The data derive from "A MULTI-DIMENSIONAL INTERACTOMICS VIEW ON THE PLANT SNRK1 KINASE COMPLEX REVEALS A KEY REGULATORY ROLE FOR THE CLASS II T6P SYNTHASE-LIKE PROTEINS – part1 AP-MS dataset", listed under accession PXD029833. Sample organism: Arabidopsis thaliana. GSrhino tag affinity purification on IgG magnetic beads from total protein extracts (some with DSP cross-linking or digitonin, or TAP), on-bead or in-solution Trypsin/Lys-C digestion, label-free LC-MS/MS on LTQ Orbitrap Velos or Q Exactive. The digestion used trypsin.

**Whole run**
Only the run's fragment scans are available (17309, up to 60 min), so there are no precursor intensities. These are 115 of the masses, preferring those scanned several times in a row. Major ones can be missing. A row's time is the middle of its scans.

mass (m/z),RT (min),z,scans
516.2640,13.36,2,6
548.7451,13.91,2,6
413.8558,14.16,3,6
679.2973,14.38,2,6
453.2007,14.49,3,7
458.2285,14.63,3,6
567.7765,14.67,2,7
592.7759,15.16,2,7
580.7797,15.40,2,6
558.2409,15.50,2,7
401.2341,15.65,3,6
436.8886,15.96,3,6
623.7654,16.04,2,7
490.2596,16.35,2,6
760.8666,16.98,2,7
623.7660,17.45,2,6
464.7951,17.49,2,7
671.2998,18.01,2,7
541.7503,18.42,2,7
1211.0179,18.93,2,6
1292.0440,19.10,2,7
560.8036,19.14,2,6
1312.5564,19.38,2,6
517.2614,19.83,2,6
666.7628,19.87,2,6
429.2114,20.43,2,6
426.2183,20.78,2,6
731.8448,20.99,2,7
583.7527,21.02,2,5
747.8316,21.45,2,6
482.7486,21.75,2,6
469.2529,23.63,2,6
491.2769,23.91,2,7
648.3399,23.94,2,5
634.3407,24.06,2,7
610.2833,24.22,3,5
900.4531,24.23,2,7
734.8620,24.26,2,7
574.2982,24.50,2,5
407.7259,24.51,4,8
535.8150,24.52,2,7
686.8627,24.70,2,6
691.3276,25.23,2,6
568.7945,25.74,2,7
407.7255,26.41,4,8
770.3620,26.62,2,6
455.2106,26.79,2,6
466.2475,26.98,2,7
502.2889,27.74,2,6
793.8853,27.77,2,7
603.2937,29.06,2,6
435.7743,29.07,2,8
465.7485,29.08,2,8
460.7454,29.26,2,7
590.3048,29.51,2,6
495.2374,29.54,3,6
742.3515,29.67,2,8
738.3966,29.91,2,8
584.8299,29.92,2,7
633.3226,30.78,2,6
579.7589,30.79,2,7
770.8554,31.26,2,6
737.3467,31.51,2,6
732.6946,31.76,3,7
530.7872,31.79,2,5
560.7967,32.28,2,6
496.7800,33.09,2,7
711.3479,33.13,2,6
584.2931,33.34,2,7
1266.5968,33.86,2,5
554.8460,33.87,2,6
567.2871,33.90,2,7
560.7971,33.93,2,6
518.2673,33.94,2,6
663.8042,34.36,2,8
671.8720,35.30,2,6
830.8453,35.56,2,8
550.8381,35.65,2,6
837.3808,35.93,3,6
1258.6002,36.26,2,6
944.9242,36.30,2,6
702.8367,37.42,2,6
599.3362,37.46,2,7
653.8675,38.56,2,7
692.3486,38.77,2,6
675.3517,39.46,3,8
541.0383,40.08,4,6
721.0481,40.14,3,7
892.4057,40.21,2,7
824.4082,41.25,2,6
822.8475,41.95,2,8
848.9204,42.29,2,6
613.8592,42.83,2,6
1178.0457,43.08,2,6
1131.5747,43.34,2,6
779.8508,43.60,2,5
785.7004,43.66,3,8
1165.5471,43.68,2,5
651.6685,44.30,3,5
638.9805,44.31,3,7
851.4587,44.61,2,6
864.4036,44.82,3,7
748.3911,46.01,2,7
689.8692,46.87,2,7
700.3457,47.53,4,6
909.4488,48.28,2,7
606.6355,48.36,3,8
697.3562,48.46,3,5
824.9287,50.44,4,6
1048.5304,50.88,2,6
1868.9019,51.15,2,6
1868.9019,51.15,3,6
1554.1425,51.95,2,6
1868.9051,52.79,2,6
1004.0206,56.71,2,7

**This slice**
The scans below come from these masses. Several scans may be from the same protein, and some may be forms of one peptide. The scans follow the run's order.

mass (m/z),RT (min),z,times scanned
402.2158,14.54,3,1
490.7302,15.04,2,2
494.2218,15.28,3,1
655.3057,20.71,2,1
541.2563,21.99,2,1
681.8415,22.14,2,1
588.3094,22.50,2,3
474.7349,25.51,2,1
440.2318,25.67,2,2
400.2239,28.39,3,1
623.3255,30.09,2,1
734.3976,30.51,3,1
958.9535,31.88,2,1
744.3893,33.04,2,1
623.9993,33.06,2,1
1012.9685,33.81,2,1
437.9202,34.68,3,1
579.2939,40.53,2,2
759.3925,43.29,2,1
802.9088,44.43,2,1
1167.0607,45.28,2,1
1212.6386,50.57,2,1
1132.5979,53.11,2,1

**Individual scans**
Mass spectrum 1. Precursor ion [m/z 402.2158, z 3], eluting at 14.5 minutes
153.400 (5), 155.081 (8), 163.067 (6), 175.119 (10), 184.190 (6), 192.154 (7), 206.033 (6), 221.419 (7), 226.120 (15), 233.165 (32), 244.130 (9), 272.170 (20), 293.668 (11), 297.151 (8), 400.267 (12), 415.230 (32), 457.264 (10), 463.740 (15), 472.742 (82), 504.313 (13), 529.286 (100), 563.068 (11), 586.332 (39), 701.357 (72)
Best hit: FLDKDGEKPR (confidence 99%)
Source protein: hypothetical protein (AT9943_LOCUS623, A0A7G2DRZ1)
Marked peaks:
175.12  y1
272.17  y2
400.27  y3
586.33  y5
293.67  y5²⁺
701.36  y6
415.23  y7²⁺
472.74  y8²⁺
529.29  y9²⁺
463.74  y8-H2O²⁺
244.13  b4-NH3²⁺
233.17  a2

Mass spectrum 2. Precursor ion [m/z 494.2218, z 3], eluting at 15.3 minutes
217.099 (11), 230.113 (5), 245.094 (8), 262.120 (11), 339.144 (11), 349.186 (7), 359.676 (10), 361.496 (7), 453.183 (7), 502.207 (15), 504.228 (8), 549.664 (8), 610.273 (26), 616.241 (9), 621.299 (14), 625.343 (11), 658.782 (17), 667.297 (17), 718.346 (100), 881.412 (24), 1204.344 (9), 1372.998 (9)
Best hit: FNSGGHYPGSQSSR (confidence 90%)
Source protein: CCHC-type domain-containing protein (AN1_LOCUS14673, A0A654FI58)
Marked peaks:
349.19  y3
621.30  y6
718.35  y7
359.68  y7²⁺
881.41  y8
610.27  y12²⁺
667.30  y13²⁺
262.12  b2
658.78  y13-NH3²⁺
245.09  b2-NH3
339.14  int SGGH

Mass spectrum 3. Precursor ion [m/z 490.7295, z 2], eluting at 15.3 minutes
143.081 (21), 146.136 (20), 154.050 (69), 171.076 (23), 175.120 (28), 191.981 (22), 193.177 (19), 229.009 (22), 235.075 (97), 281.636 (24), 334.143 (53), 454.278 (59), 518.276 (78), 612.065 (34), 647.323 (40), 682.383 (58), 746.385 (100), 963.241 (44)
Best hit: SM(ox)VEPVM(ox)R (confidence 99%)
Source protein: Probable alpha,alpha-trehalose-phosphate synthase [UDP-forming] 8 (TPS8, Q0WUI9)
Marked peaks:
175.12  y1
518.28  y4
647.32  y5
746.39  y6
235.08  b2
334.14  b3
454.28  y4-CH4SO
171.08  b2-CH4SO

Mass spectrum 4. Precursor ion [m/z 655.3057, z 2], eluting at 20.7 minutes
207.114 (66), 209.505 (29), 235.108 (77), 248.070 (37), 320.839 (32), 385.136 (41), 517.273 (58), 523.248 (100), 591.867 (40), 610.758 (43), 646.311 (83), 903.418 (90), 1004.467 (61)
Best hit: SFATQEEAAAER (confidence 90%)
Source protein: Pentatricopeptide repeat-containing protein At3g49240, mitochondrial (EMB1796, Q9M3A8)
Marked peaks:
517.27  y5
646.31  y6
903.42  y8
1004.47  y9
235.11  b2
207.11  a2

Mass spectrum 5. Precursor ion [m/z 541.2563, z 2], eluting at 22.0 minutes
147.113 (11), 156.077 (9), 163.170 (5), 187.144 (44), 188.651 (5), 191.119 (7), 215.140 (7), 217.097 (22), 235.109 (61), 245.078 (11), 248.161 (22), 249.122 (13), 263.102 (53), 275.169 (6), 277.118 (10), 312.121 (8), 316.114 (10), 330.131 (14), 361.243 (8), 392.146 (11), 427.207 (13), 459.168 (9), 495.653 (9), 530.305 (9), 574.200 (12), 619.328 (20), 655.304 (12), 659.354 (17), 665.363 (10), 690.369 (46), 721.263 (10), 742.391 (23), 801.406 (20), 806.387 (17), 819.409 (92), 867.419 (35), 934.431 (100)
Best hit: FDEAEEITK (confidence 99%)
Source protein: Pentatricopeptide repeat-containing protein At3g48250, chloroplastic (At3g48250, Q9STK5)
Marked peaks:
147.11  y1
248.16  y2
361.24  y3
619.33  y5
690.37  y6
819.41  y7
934.43  y8
263.10  b2
392.15  b3
721.26  b6
801.41  y7-H2O
235.11  a2
187.14  int IT-CO
215.14  int IT
245.08  int DE
312.12  int EAE-H2O
316.11  int DEA
330.13  int EAE

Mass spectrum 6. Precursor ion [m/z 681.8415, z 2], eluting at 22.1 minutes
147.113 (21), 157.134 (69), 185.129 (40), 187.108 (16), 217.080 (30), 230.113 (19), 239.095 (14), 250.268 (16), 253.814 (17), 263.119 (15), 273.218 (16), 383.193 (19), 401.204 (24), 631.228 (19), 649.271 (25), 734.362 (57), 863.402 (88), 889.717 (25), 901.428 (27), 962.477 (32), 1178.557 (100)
Best hit: AISEVEDAATQTK (confidence 90%)
Source protein: Eukaryotic translation initiation factor 5B (AT9943_LOCUS5676, A0A7G2E3C9)
Marked peaks:
147.11  y1
734.36  y7
962.48  y9
1178.56  y11
185.13  b2
401.20  b4
383.19  b4-H2O
157.13  a2
230.11  int TQ

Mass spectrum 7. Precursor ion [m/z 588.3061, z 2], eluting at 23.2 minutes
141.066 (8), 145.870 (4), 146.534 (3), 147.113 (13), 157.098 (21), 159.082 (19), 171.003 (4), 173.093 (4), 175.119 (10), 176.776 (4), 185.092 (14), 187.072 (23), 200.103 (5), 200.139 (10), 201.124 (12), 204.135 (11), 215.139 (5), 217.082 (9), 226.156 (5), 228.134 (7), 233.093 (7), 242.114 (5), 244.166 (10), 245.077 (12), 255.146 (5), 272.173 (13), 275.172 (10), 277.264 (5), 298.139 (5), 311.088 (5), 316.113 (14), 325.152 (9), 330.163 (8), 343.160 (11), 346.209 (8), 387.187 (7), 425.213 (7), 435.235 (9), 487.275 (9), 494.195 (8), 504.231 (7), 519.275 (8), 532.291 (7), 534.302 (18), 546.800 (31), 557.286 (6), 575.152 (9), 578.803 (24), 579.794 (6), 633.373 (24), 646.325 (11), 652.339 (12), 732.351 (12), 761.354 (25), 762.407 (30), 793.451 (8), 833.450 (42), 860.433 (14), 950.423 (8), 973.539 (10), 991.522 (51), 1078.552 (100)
Best hit: PSGTAEVVYPR (confidence 99%)
Source protein: THO complex subunit 4D (ALY4, Q6NQ72)
Marked peaks:
175.12  y1
272.17  y2
435.24  y3
534.30  y4
633.37  y5
762.41  y6
833.45  y7
991.52  y9
1078.55  y10
185.09  b2
242.11  b3
343.16  b4
255.15  y2-NH3
325.15  b4-H2O
157.10  a2
579.79  precursor-NH3²⁺
173.09  int TA

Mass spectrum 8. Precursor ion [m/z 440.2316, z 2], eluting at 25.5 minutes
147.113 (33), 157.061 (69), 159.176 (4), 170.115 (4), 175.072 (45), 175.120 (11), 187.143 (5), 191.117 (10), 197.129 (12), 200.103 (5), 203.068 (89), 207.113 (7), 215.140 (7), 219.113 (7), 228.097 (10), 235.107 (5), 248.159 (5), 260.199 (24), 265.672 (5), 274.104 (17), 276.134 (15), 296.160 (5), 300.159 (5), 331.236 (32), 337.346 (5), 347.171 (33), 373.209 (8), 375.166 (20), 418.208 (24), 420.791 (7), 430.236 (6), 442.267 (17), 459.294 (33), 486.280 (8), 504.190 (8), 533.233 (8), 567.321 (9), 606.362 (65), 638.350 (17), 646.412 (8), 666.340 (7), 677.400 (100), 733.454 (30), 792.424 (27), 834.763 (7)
Best hit: SDAFQALK (confidence 99%)
Source protein: THO complex subunit 4D (ALY4, Q6NQ72)
Marked peaks:
147.11  y1
260.20  y2
331.24  y3
459.29  y4
606.36  y5
677.40  y6
792.42  y7
203.07  b2
274.10  b3
442.27  y4-NH3
175.07  a2
191.12  int AF-CO
200.10  int QA
219.11  int AF
276.13  int FQ
347.17  int AFQ
418.21  int AFQA

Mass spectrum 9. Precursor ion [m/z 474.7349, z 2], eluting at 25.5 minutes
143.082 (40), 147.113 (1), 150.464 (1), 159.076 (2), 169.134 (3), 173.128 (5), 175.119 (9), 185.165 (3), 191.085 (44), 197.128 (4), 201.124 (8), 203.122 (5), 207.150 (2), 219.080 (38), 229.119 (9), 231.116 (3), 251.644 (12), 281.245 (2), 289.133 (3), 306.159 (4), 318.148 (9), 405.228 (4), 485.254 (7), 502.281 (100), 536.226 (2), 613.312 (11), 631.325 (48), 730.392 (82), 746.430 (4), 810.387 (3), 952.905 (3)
Best hit: SMVEPVMR (confidence 99%)
Source protein: Probable alpha,alpha-trehalose-phosphate synthase [UDP-forming] 8 (TPS8, Q0WUI9)
Marked peaks:
175.12  y1
306.16  y2
405.23  y3
502.28  y4
251.64  y4²⁺
631.33  y5
730.39  y6
219.08  b2
318.15  b3
289.13  y2-NH3
485.25  y4-NH3
613.31  y5-H2O
191.09  a2
169.13  int PV-CO
197.13  int PV
201.12  int VE-CO
203.12  int MV-CO
229.12  int VE
231.12  int MV

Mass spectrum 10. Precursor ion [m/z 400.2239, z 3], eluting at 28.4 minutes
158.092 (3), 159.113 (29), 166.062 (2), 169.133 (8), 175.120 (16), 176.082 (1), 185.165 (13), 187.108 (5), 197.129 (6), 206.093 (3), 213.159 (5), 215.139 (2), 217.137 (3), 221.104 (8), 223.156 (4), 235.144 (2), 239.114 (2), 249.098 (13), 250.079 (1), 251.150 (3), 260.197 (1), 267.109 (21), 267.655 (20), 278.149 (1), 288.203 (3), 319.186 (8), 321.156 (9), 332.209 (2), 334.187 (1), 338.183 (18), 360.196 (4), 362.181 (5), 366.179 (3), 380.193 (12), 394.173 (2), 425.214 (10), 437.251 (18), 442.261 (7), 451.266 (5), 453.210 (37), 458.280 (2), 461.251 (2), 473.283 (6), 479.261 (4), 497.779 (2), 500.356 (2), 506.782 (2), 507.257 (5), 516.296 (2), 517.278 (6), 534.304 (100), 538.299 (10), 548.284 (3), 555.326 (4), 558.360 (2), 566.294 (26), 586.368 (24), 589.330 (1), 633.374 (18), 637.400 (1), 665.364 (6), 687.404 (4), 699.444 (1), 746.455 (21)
Best hit: SVEHIVPVYR (confidence 99%)
Source protein: Probable alpha,alpha-trehalose-phosphate synthase [UDP-forming] 8 (TPS8, Q0WUI9)
Marked peaks:
175.12  y1
338.18  y2
437.25  y3
534.30  y4
267.66  y4²⁺
633.37  y5
746.46  y6
442.26  y7²⁺
506.78  y8²⁺
187.11  b2
453.21  b4
566.29  b5
665.36  b6
158.09  y1-NH3
321.16  y2-NH3
516.30  y4-H2O
517.28  y4-NH3
497.78  y8-H2O²⁺
548.28  b5-H2O
159.11  a2
425.21  a4
538.30  a5
169.13  int VP-CO
185.17  int IV-CO
197.13  int VP
213.16  int IV
223.16  int HI-CO
239.11  int EH-CO
249.10  int EH-H2O
251.15  int HI
267.11  int EH
362.18  int EHI-H2O
366.18  int VEH
380.19  int EHI
479.26  int VEHI

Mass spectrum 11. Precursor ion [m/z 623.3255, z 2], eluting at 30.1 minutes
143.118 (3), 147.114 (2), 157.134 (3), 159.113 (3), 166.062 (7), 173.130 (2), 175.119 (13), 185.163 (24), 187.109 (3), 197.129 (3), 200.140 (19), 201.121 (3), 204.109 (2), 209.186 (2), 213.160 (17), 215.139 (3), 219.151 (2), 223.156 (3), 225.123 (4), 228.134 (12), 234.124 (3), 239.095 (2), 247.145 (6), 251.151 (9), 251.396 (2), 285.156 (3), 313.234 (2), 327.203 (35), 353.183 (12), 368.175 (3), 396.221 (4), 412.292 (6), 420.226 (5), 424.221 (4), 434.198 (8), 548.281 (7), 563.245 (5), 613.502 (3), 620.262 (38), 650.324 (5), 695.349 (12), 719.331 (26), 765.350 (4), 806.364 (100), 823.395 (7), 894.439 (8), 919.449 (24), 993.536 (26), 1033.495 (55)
Best hit: VININQHDHR (confidence 90%)
Source protein: Cysteine/Histidine-rich C1 domain family protein (AXX17_At4g02770, A0A178V4A3)
Marked peaks:
175.12  y1
806.36  y6
919.45  y7
1033.50  y8
213.16  b2
327.20  b3
185.16  a2
200.14  int IN-CO
228.13  int IN

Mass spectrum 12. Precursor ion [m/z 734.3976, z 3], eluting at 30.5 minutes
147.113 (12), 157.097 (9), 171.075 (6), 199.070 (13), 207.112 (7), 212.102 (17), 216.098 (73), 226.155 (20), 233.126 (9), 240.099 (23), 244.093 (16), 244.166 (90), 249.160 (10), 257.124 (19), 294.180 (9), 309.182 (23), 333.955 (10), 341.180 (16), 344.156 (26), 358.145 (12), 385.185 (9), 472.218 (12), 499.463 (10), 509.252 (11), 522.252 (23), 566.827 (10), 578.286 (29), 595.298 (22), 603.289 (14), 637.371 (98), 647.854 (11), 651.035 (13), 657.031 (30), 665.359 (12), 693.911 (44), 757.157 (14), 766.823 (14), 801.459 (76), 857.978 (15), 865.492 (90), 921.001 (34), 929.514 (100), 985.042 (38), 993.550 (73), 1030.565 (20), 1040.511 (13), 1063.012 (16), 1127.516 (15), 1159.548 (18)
Best hit: SQQQQSQIPRPIQNPNIPK (confidence 90%)
Source protein: Pentatricopeptide repeat-containing protein At3g49240, mitochondrial (EMB1796, Q9M3A8)
Marked peaks:
147.11  y1
244.17  y2
637.37  y11²⁺
693.91  y12²⁺
801.46  y14²⁺
865.49  y15²⁺
929.51  y16²⁺
993.55  y17²⁺
216.10  b2
344.16  b3
472.22  b4
226.16  y2-H2O
665.36  y6-NH3
921.00  y16-NH3²⁺
985.04  y17-NH3²⁺
199.07  b2-NH3
212.10  int NP
257.12  int QQ
385.19  int QQQ

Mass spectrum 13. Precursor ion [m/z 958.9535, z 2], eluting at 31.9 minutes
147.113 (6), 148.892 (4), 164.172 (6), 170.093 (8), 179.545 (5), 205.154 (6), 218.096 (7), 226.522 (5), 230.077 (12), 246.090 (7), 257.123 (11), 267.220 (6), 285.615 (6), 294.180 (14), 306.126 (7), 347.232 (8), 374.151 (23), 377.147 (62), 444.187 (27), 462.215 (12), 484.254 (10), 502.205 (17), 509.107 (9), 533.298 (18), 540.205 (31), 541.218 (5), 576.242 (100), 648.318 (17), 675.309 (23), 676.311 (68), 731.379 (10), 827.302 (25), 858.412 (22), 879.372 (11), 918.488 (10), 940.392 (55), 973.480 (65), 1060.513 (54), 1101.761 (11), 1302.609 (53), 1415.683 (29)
Best hit: NMQQLNQSPDIDGELSK (confidence 99%)
Source protein: EMB2765 (AXX17_At2g35650, A0A178VV92)
Marked peaks:
147.11  y1
347.23  y3
533.30  y5
648.32  y6
973.48  y9
1060.51  y10
1302.61  y12
1415.68  y13
246.09  b2
374.15  b3
502.21  b4
858.41  y8-H2O
218.10  a2
484.25  int QQLN

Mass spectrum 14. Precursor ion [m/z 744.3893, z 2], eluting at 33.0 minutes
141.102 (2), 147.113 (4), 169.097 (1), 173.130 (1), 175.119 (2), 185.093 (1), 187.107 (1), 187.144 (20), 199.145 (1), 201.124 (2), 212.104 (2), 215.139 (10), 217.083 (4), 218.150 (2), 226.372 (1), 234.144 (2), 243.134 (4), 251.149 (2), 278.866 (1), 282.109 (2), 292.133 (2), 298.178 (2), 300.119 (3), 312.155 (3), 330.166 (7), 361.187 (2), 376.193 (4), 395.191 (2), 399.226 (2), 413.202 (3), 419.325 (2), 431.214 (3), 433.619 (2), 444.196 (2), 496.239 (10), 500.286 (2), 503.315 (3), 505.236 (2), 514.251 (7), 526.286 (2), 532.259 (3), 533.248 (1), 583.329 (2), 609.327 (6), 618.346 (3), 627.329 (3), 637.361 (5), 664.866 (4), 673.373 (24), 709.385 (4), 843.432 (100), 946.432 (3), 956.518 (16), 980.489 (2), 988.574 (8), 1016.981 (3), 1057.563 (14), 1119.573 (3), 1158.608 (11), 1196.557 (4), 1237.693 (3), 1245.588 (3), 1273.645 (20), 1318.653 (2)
Best hit: TLDTTLPLQESNR (confidence 99%)
Source protein: Uncharacterized protein F12P21.4 (F12P21.4, Q9C756)
Marked peaks:
175.12  y1
376.19  y3
505.24  y4
843.43  y7
956.52  y8
1057.56  y9
1158.61  y10
1273.65  y11
215.14  b2
330.17  b3
431.21  b4
532.26  b5
312.16  b3-H2O
413.20  b4-H2O
514.25  b5-H2O
627.33  b6-H2O
187.14  a2
217.08  int DT

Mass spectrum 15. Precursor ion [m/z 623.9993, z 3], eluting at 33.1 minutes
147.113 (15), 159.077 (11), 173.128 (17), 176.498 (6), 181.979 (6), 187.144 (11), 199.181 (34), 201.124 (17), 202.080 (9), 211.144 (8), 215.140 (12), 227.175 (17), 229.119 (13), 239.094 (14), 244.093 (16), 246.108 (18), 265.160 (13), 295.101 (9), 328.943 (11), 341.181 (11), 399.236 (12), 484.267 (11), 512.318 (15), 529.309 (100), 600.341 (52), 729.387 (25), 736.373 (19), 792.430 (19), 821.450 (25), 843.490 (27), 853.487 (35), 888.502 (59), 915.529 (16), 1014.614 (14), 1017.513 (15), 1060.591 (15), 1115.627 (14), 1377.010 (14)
Best hit: RLEILGGNNSSEAPLSGR (confidence 90%)
Source protein: THO complex subunit 4D (ALY4, Q6NQ72)
Marked peaks:
529.31  y5
265.16  y5²⁺
600.34  y6
729.39  y7
1017.51  y10
736.37  y15²⁺
399.24  b3
512.32  b4
853.49  b8
484.27  b9²⁺

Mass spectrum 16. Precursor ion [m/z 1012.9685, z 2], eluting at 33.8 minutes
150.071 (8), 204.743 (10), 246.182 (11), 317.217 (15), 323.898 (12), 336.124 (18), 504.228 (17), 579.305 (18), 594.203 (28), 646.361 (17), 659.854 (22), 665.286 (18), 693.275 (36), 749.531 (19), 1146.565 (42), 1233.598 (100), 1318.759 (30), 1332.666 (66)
Best hit: DGYEEVVSGTQEGEDLAVK (confidence 90%)
Source protein: Uncharacterized protein F12P21.4 (F12P21.4, Q9C756)
Marked peaks:
246.18  y2
317.22  y3
1146.57  y11
1233.60  y12
1332.67  y13
336.12  b3
594.20  b5
693.28  b6

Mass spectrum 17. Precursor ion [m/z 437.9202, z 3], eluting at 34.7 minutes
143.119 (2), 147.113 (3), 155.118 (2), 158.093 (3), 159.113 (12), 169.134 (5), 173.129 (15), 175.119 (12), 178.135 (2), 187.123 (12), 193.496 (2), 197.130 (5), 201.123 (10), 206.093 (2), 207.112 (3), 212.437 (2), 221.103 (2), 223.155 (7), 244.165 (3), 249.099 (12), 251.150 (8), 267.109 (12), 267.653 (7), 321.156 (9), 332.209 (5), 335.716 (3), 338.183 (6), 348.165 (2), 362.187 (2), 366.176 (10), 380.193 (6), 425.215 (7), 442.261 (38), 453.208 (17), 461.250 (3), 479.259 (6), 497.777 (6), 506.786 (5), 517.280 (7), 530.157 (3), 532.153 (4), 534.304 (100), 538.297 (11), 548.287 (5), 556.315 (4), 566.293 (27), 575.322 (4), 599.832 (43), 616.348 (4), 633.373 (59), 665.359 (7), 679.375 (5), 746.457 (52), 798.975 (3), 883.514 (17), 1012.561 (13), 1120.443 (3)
Compared with scan 10, the neutral mass is about 113.09 Da heavier. Recurring here: that scan's y1, y2, y4, y4²⁺, y5, y6, y7²⁺ and y8²⁺. Moved by the same mass: scan 10's b4 to 566.29 (b5 here), b5 to 679.38 (b6 here).
Best hit: LSVEHIVPVYR (confidence 99%)
Source protein: Probable alpha,alpha-trehalose-phosphate synthase [UDP-forming] 8 (TPS8, Q0WUI9)
Marked peaks:
175.12  y1
338.18  y2
534.30  y4
267.65  y4²⁺
633.37  y5
746.46  y6
883.51  y7
442.26  y7²⁺
1012.56  y8
506.79  y8²⁺
556.32  y9²⁺
599.83  y10²⁺
201.12  b2
566.29  b5
679.38  b6
158.09  y1-NH3
321.16  y2-NH3
517.28  y4-NH3
616.35  y5-NH3
497.78  y8-H2O²⁺
548.29  b5-H2O
173.13  a2
538.30  a5
169.13  int VP-CO
197.13  int VP
223.16  int HI-CO
249.10  int EH-H2O
251.15  int HI
267.11  int EH
348.17  int VEH-H2O
366.18  int VEH
380.19  int EHI
453.21  int SVEH
479.26  int VEHI

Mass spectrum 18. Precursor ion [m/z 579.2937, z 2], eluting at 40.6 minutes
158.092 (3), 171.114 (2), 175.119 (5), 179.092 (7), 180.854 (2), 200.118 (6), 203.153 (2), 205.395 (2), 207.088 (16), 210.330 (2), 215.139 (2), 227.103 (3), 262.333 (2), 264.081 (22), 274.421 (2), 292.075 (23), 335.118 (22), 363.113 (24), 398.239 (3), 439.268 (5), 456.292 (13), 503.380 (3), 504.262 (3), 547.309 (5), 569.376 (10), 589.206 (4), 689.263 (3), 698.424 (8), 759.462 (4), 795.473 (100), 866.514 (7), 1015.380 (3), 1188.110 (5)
Best hit: NETDELIPAR (confidence 90%)
Source protein: Reverse transcriptase domain-containing protein (AXX17_ATUG02360, A0A178U5Y0)
Marked peaks:
175.12  y1
456.29  y4
569.38  y5
698.42  y6
589.21  b5
158.09  y1-NH3
439.27  y4-NH3

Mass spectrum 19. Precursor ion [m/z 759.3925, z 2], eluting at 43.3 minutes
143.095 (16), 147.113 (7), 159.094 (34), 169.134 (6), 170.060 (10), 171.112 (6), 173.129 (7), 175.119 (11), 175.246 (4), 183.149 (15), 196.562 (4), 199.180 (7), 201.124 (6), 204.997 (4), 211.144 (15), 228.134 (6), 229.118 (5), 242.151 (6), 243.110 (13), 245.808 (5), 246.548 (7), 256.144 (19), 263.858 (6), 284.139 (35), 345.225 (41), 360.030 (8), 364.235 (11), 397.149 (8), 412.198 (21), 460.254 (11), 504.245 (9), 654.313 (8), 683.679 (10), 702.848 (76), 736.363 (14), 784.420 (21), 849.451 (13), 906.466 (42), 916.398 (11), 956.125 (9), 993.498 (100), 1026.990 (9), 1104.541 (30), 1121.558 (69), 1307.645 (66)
Best hit: LPWQSGLFEDGLR (confidence 99%)
Source protein: THO complex subunit 4D (ALY4, Q6NQ72)
Marked peaks:
175.12  y1
345.23  y3
460.25  y4
736.36  y6
849.45  y7
906.47  y8
993.50  y9
1121.56  y10
1307.65  y11
654.31  y11²⁺
702.85  y12²⁺
211.14  b2
1104.54  y10-NH3
183.15  a2
171.11  int GL
256.14  int PW-CO
284.14  int PW
412.20  int PWQ
159.09  imm W

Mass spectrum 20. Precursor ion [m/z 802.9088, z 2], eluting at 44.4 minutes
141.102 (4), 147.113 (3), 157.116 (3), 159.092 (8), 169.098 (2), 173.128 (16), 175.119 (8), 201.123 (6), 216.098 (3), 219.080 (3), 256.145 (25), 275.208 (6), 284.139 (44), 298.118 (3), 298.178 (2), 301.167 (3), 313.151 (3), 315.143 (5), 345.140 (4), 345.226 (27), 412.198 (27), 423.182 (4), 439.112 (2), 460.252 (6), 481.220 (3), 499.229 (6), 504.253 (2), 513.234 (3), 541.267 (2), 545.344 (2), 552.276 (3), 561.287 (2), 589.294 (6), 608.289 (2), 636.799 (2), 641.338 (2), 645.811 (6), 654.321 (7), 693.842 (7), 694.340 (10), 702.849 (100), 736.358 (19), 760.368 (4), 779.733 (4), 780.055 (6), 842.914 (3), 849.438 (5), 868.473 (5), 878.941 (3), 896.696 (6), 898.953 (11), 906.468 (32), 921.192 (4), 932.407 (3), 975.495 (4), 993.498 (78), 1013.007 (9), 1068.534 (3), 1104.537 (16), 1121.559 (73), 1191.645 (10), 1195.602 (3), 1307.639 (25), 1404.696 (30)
Compared with scan 19, this peptide measures about 87.03 Da heavier. Recurring here: that scan's y6, y7, y8, y9, y10, y11, y11²⁺ and y12²⁺. Shifted by that mass: scan 19's b2 to 298.18 (b3 here).
Best hit: SLPWQSGLFEDGLR (confidence 99%)
Source protein: THO complex subunit 4D (ALY4, Q6NQ72)
Marked peaks:
175.12  y1
345.23  y3
460.25  y4
589.29  y5
736.36  y6
849.44  y7
906.47  y8
993.50  y9
1121.56  y10
561.29  y10²⁺
1307.64  y11
654.32  y11²⁺
1404.70  y12
702.85  y12²⁺
201.12  b2
298.18  b3
975.50  y9-H2O
1104.54  y10-NH3
552.28  y10-H2O²⁺
645.81  y11-NH3²⁺
693.84  y12-H2O²⁺
694.34  y12-NH3²⁺
173.13  a2
216.10  int QS
256.15  int PW-CO
284.14  int PW
315.14  int WQ
412.20  int PWQ
499.23  int PWQS
159.09  imm W

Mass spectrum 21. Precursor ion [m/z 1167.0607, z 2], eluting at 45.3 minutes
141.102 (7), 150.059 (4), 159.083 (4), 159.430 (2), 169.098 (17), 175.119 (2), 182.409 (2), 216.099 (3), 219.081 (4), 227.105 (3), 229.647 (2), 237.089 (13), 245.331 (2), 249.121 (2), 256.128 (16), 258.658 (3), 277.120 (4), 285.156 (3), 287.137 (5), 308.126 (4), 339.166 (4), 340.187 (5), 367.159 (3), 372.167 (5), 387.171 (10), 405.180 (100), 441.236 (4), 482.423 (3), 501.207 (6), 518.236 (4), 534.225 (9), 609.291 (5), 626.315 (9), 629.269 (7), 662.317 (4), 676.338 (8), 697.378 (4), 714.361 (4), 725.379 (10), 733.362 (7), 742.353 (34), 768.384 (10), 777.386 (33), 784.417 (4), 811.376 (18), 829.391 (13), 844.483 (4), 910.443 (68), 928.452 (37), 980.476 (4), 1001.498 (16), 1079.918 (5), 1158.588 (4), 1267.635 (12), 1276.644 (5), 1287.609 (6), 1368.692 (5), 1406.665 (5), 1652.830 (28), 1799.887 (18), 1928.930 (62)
Best hit: AYHEQLSVPEITNAVFEPASM (confidence 99%)
Source protein: Tubulin alpha-5 chain (TUBA5, B9DHQ0)
Marked peaks:
150.06  y1
237.09  y2
308.13  y3
405.18  y4
534.23  y5
372.17  b3
501.21  b4
629.27  b5
742.35  b6
829.39  b7
928.45  b8
1267.64  b11
1368.69  b12
777.39  b14²⁺
1652.83  b15
1799.89  b16
1928.93  b17
219.08  y2-H2O
387.17  y4-H2O
811.38  b7-H2O
910.44  b8-H2O
676.34  b12-NH3²⁺
733.36  b13-NH3²⁺
768.38  b14-H2O²⁺
714.36  a6
141.10  int PA-CO
169.10  int PA
216.10  int TN
227.11  int PE
249.12  int FE-CO
256.13  int PAS
277.12  int FE
285.16  int NAV
287.14  int TNA
340.19  int PEI
441.24  int PEIT
626.32  int PEITNA

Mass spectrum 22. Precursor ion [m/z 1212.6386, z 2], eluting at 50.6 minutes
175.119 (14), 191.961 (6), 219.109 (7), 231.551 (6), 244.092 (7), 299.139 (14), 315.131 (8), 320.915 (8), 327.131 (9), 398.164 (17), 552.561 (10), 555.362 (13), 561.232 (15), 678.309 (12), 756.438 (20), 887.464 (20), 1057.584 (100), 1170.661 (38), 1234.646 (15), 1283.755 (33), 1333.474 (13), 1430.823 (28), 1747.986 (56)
Best hit: DQATYVSTQFLIGLMSNPALVR (confidence 99%)
Source protein: 110 kDa U5 small nuclear ribonucleoprotein component CLO (CLO, Q9LNC5)
Marked peaks:
175.12  y1
555.36  y5
756.44  y7
1057.58  y10
1170.66  y11
1283.76  y12
1430.82  y13
244.09  b2
315.13  b3
678.31  b6
398.16  b4-H2O
561.23  b5-H2O

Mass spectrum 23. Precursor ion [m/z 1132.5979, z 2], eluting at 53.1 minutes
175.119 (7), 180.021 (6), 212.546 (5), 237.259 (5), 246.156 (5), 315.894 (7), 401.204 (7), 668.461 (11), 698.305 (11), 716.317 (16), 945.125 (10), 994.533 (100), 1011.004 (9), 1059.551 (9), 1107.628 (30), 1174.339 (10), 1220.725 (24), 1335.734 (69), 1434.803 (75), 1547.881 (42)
Best hit: LEADDTALVDLIPFLEYVAR selected as M+1 (confidence 90%)
Source protein: Mitochondrial import inner membrane translocase subunit TIM50 (TIM50, Q8VYE2)
Marked peaks:
175.12  y1
246.16  y2
994.53  y8
1107.63  y9
1220.73  y10
1335.73  y11
1434.80  y12
1547.88  y13
716.32  b7
698.31  b7-H2O
401.20  int DTAL

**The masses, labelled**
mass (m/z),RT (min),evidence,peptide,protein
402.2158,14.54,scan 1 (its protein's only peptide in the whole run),FLDKDGEKPR,hypothetical protein (A0A7G2DRZ1) (rests on one peptide)
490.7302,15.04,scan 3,SM(ox)VEPVM(ox)R,TPS8
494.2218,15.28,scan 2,FNSGGHYPGSQSSR,CCHC-type domain-containing protein (A0A654FI58)
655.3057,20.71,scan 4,SFATQEEAAAER,EMB1796
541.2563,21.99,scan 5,FDEAEEITK,At3g48250
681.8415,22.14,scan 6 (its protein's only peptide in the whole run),AISEVEDAATQTK,Eukaryotic translation initiation factor 5B (A0A7G2E3C9) (rests on one peptide)
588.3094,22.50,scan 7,PSGTAEVVYPR,ALY4
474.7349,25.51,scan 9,SMVEPVMR,TPS8
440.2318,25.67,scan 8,SDAFQALK,ALY4
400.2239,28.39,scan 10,SVEHIVPVYR,TPS8
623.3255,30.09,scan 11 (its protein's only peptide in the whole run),VININQHDHR,Cysteine/Histidine-rich C1 domain family protein (A0A178V4A3) (rests on one peptide)
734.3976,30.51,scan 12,SQQQQSQIPRPIQNPNIPK,EMB1796
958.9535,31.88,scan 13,NMQQLNQSPDIDGELSK,EMB2765 (A0A178VV92)
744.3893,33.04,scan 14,TLDTTLPLQESNR,F12P21.4
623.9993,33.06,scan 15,RLEILGGNNSSEAPLSGR,ALY4
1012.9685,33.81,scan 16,DGYEEVVSGTQEGEDLAVK,F12P21.4
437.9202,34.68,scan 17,LSVEHIVPVYR,TPS8
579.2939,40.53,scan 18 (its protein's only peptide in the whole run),NETDELIPAR,Reverse transcriptase domain-containing protein (A0A178U5Y0) (rests on one peptide)
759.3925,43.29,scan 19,LPWQSGLFEDGLR,ALY4
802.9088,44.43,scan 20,SLPWQSGLFEDGLR,ALY4
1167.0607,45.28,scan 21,AYHEQLSVPEITNAVFEPASM,TUBA5
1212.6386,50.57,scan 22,DQATYVSTQFLIGLMSNPALVR,CLO
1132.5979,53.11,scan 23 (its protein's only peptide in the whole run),LEADDTALVDLIPFLEYVAR selected as M+1,TIM50 (rests on one peptide)

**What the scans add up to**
- Scans 3, 9, 10 and 17: 3 peptides of Probable alpha,alpha-trehalose-phosphate synthase [UDP-forming] 8 (TPS8, Q0WUI9). These scans cover residues 572-582 and 678-685 of its 856 residues.
- Scans 4 and 12: 2 peptides of Pentatricopeptide repeat-containing protein At3g49240, mitochondrial (EMB1796, Q9M3A8). These scans cover residues 35-46 and 65-83 of its 629 residues.
- Scans 7, 8, 15, 19 and 20: 5 peptides of THO complex subunit 4D (ALY4, Q6NQ72). These scans cover residues 69-82, 132-142, 144-151 and 164-181 of its 288 residues.
- Scans 14 and 16: 2 peptides of Uncharacterized protein F12P21.4 (F12P21.4, Q9C756). These scans cover residues 744-756 and 810-828 of its 873 residues.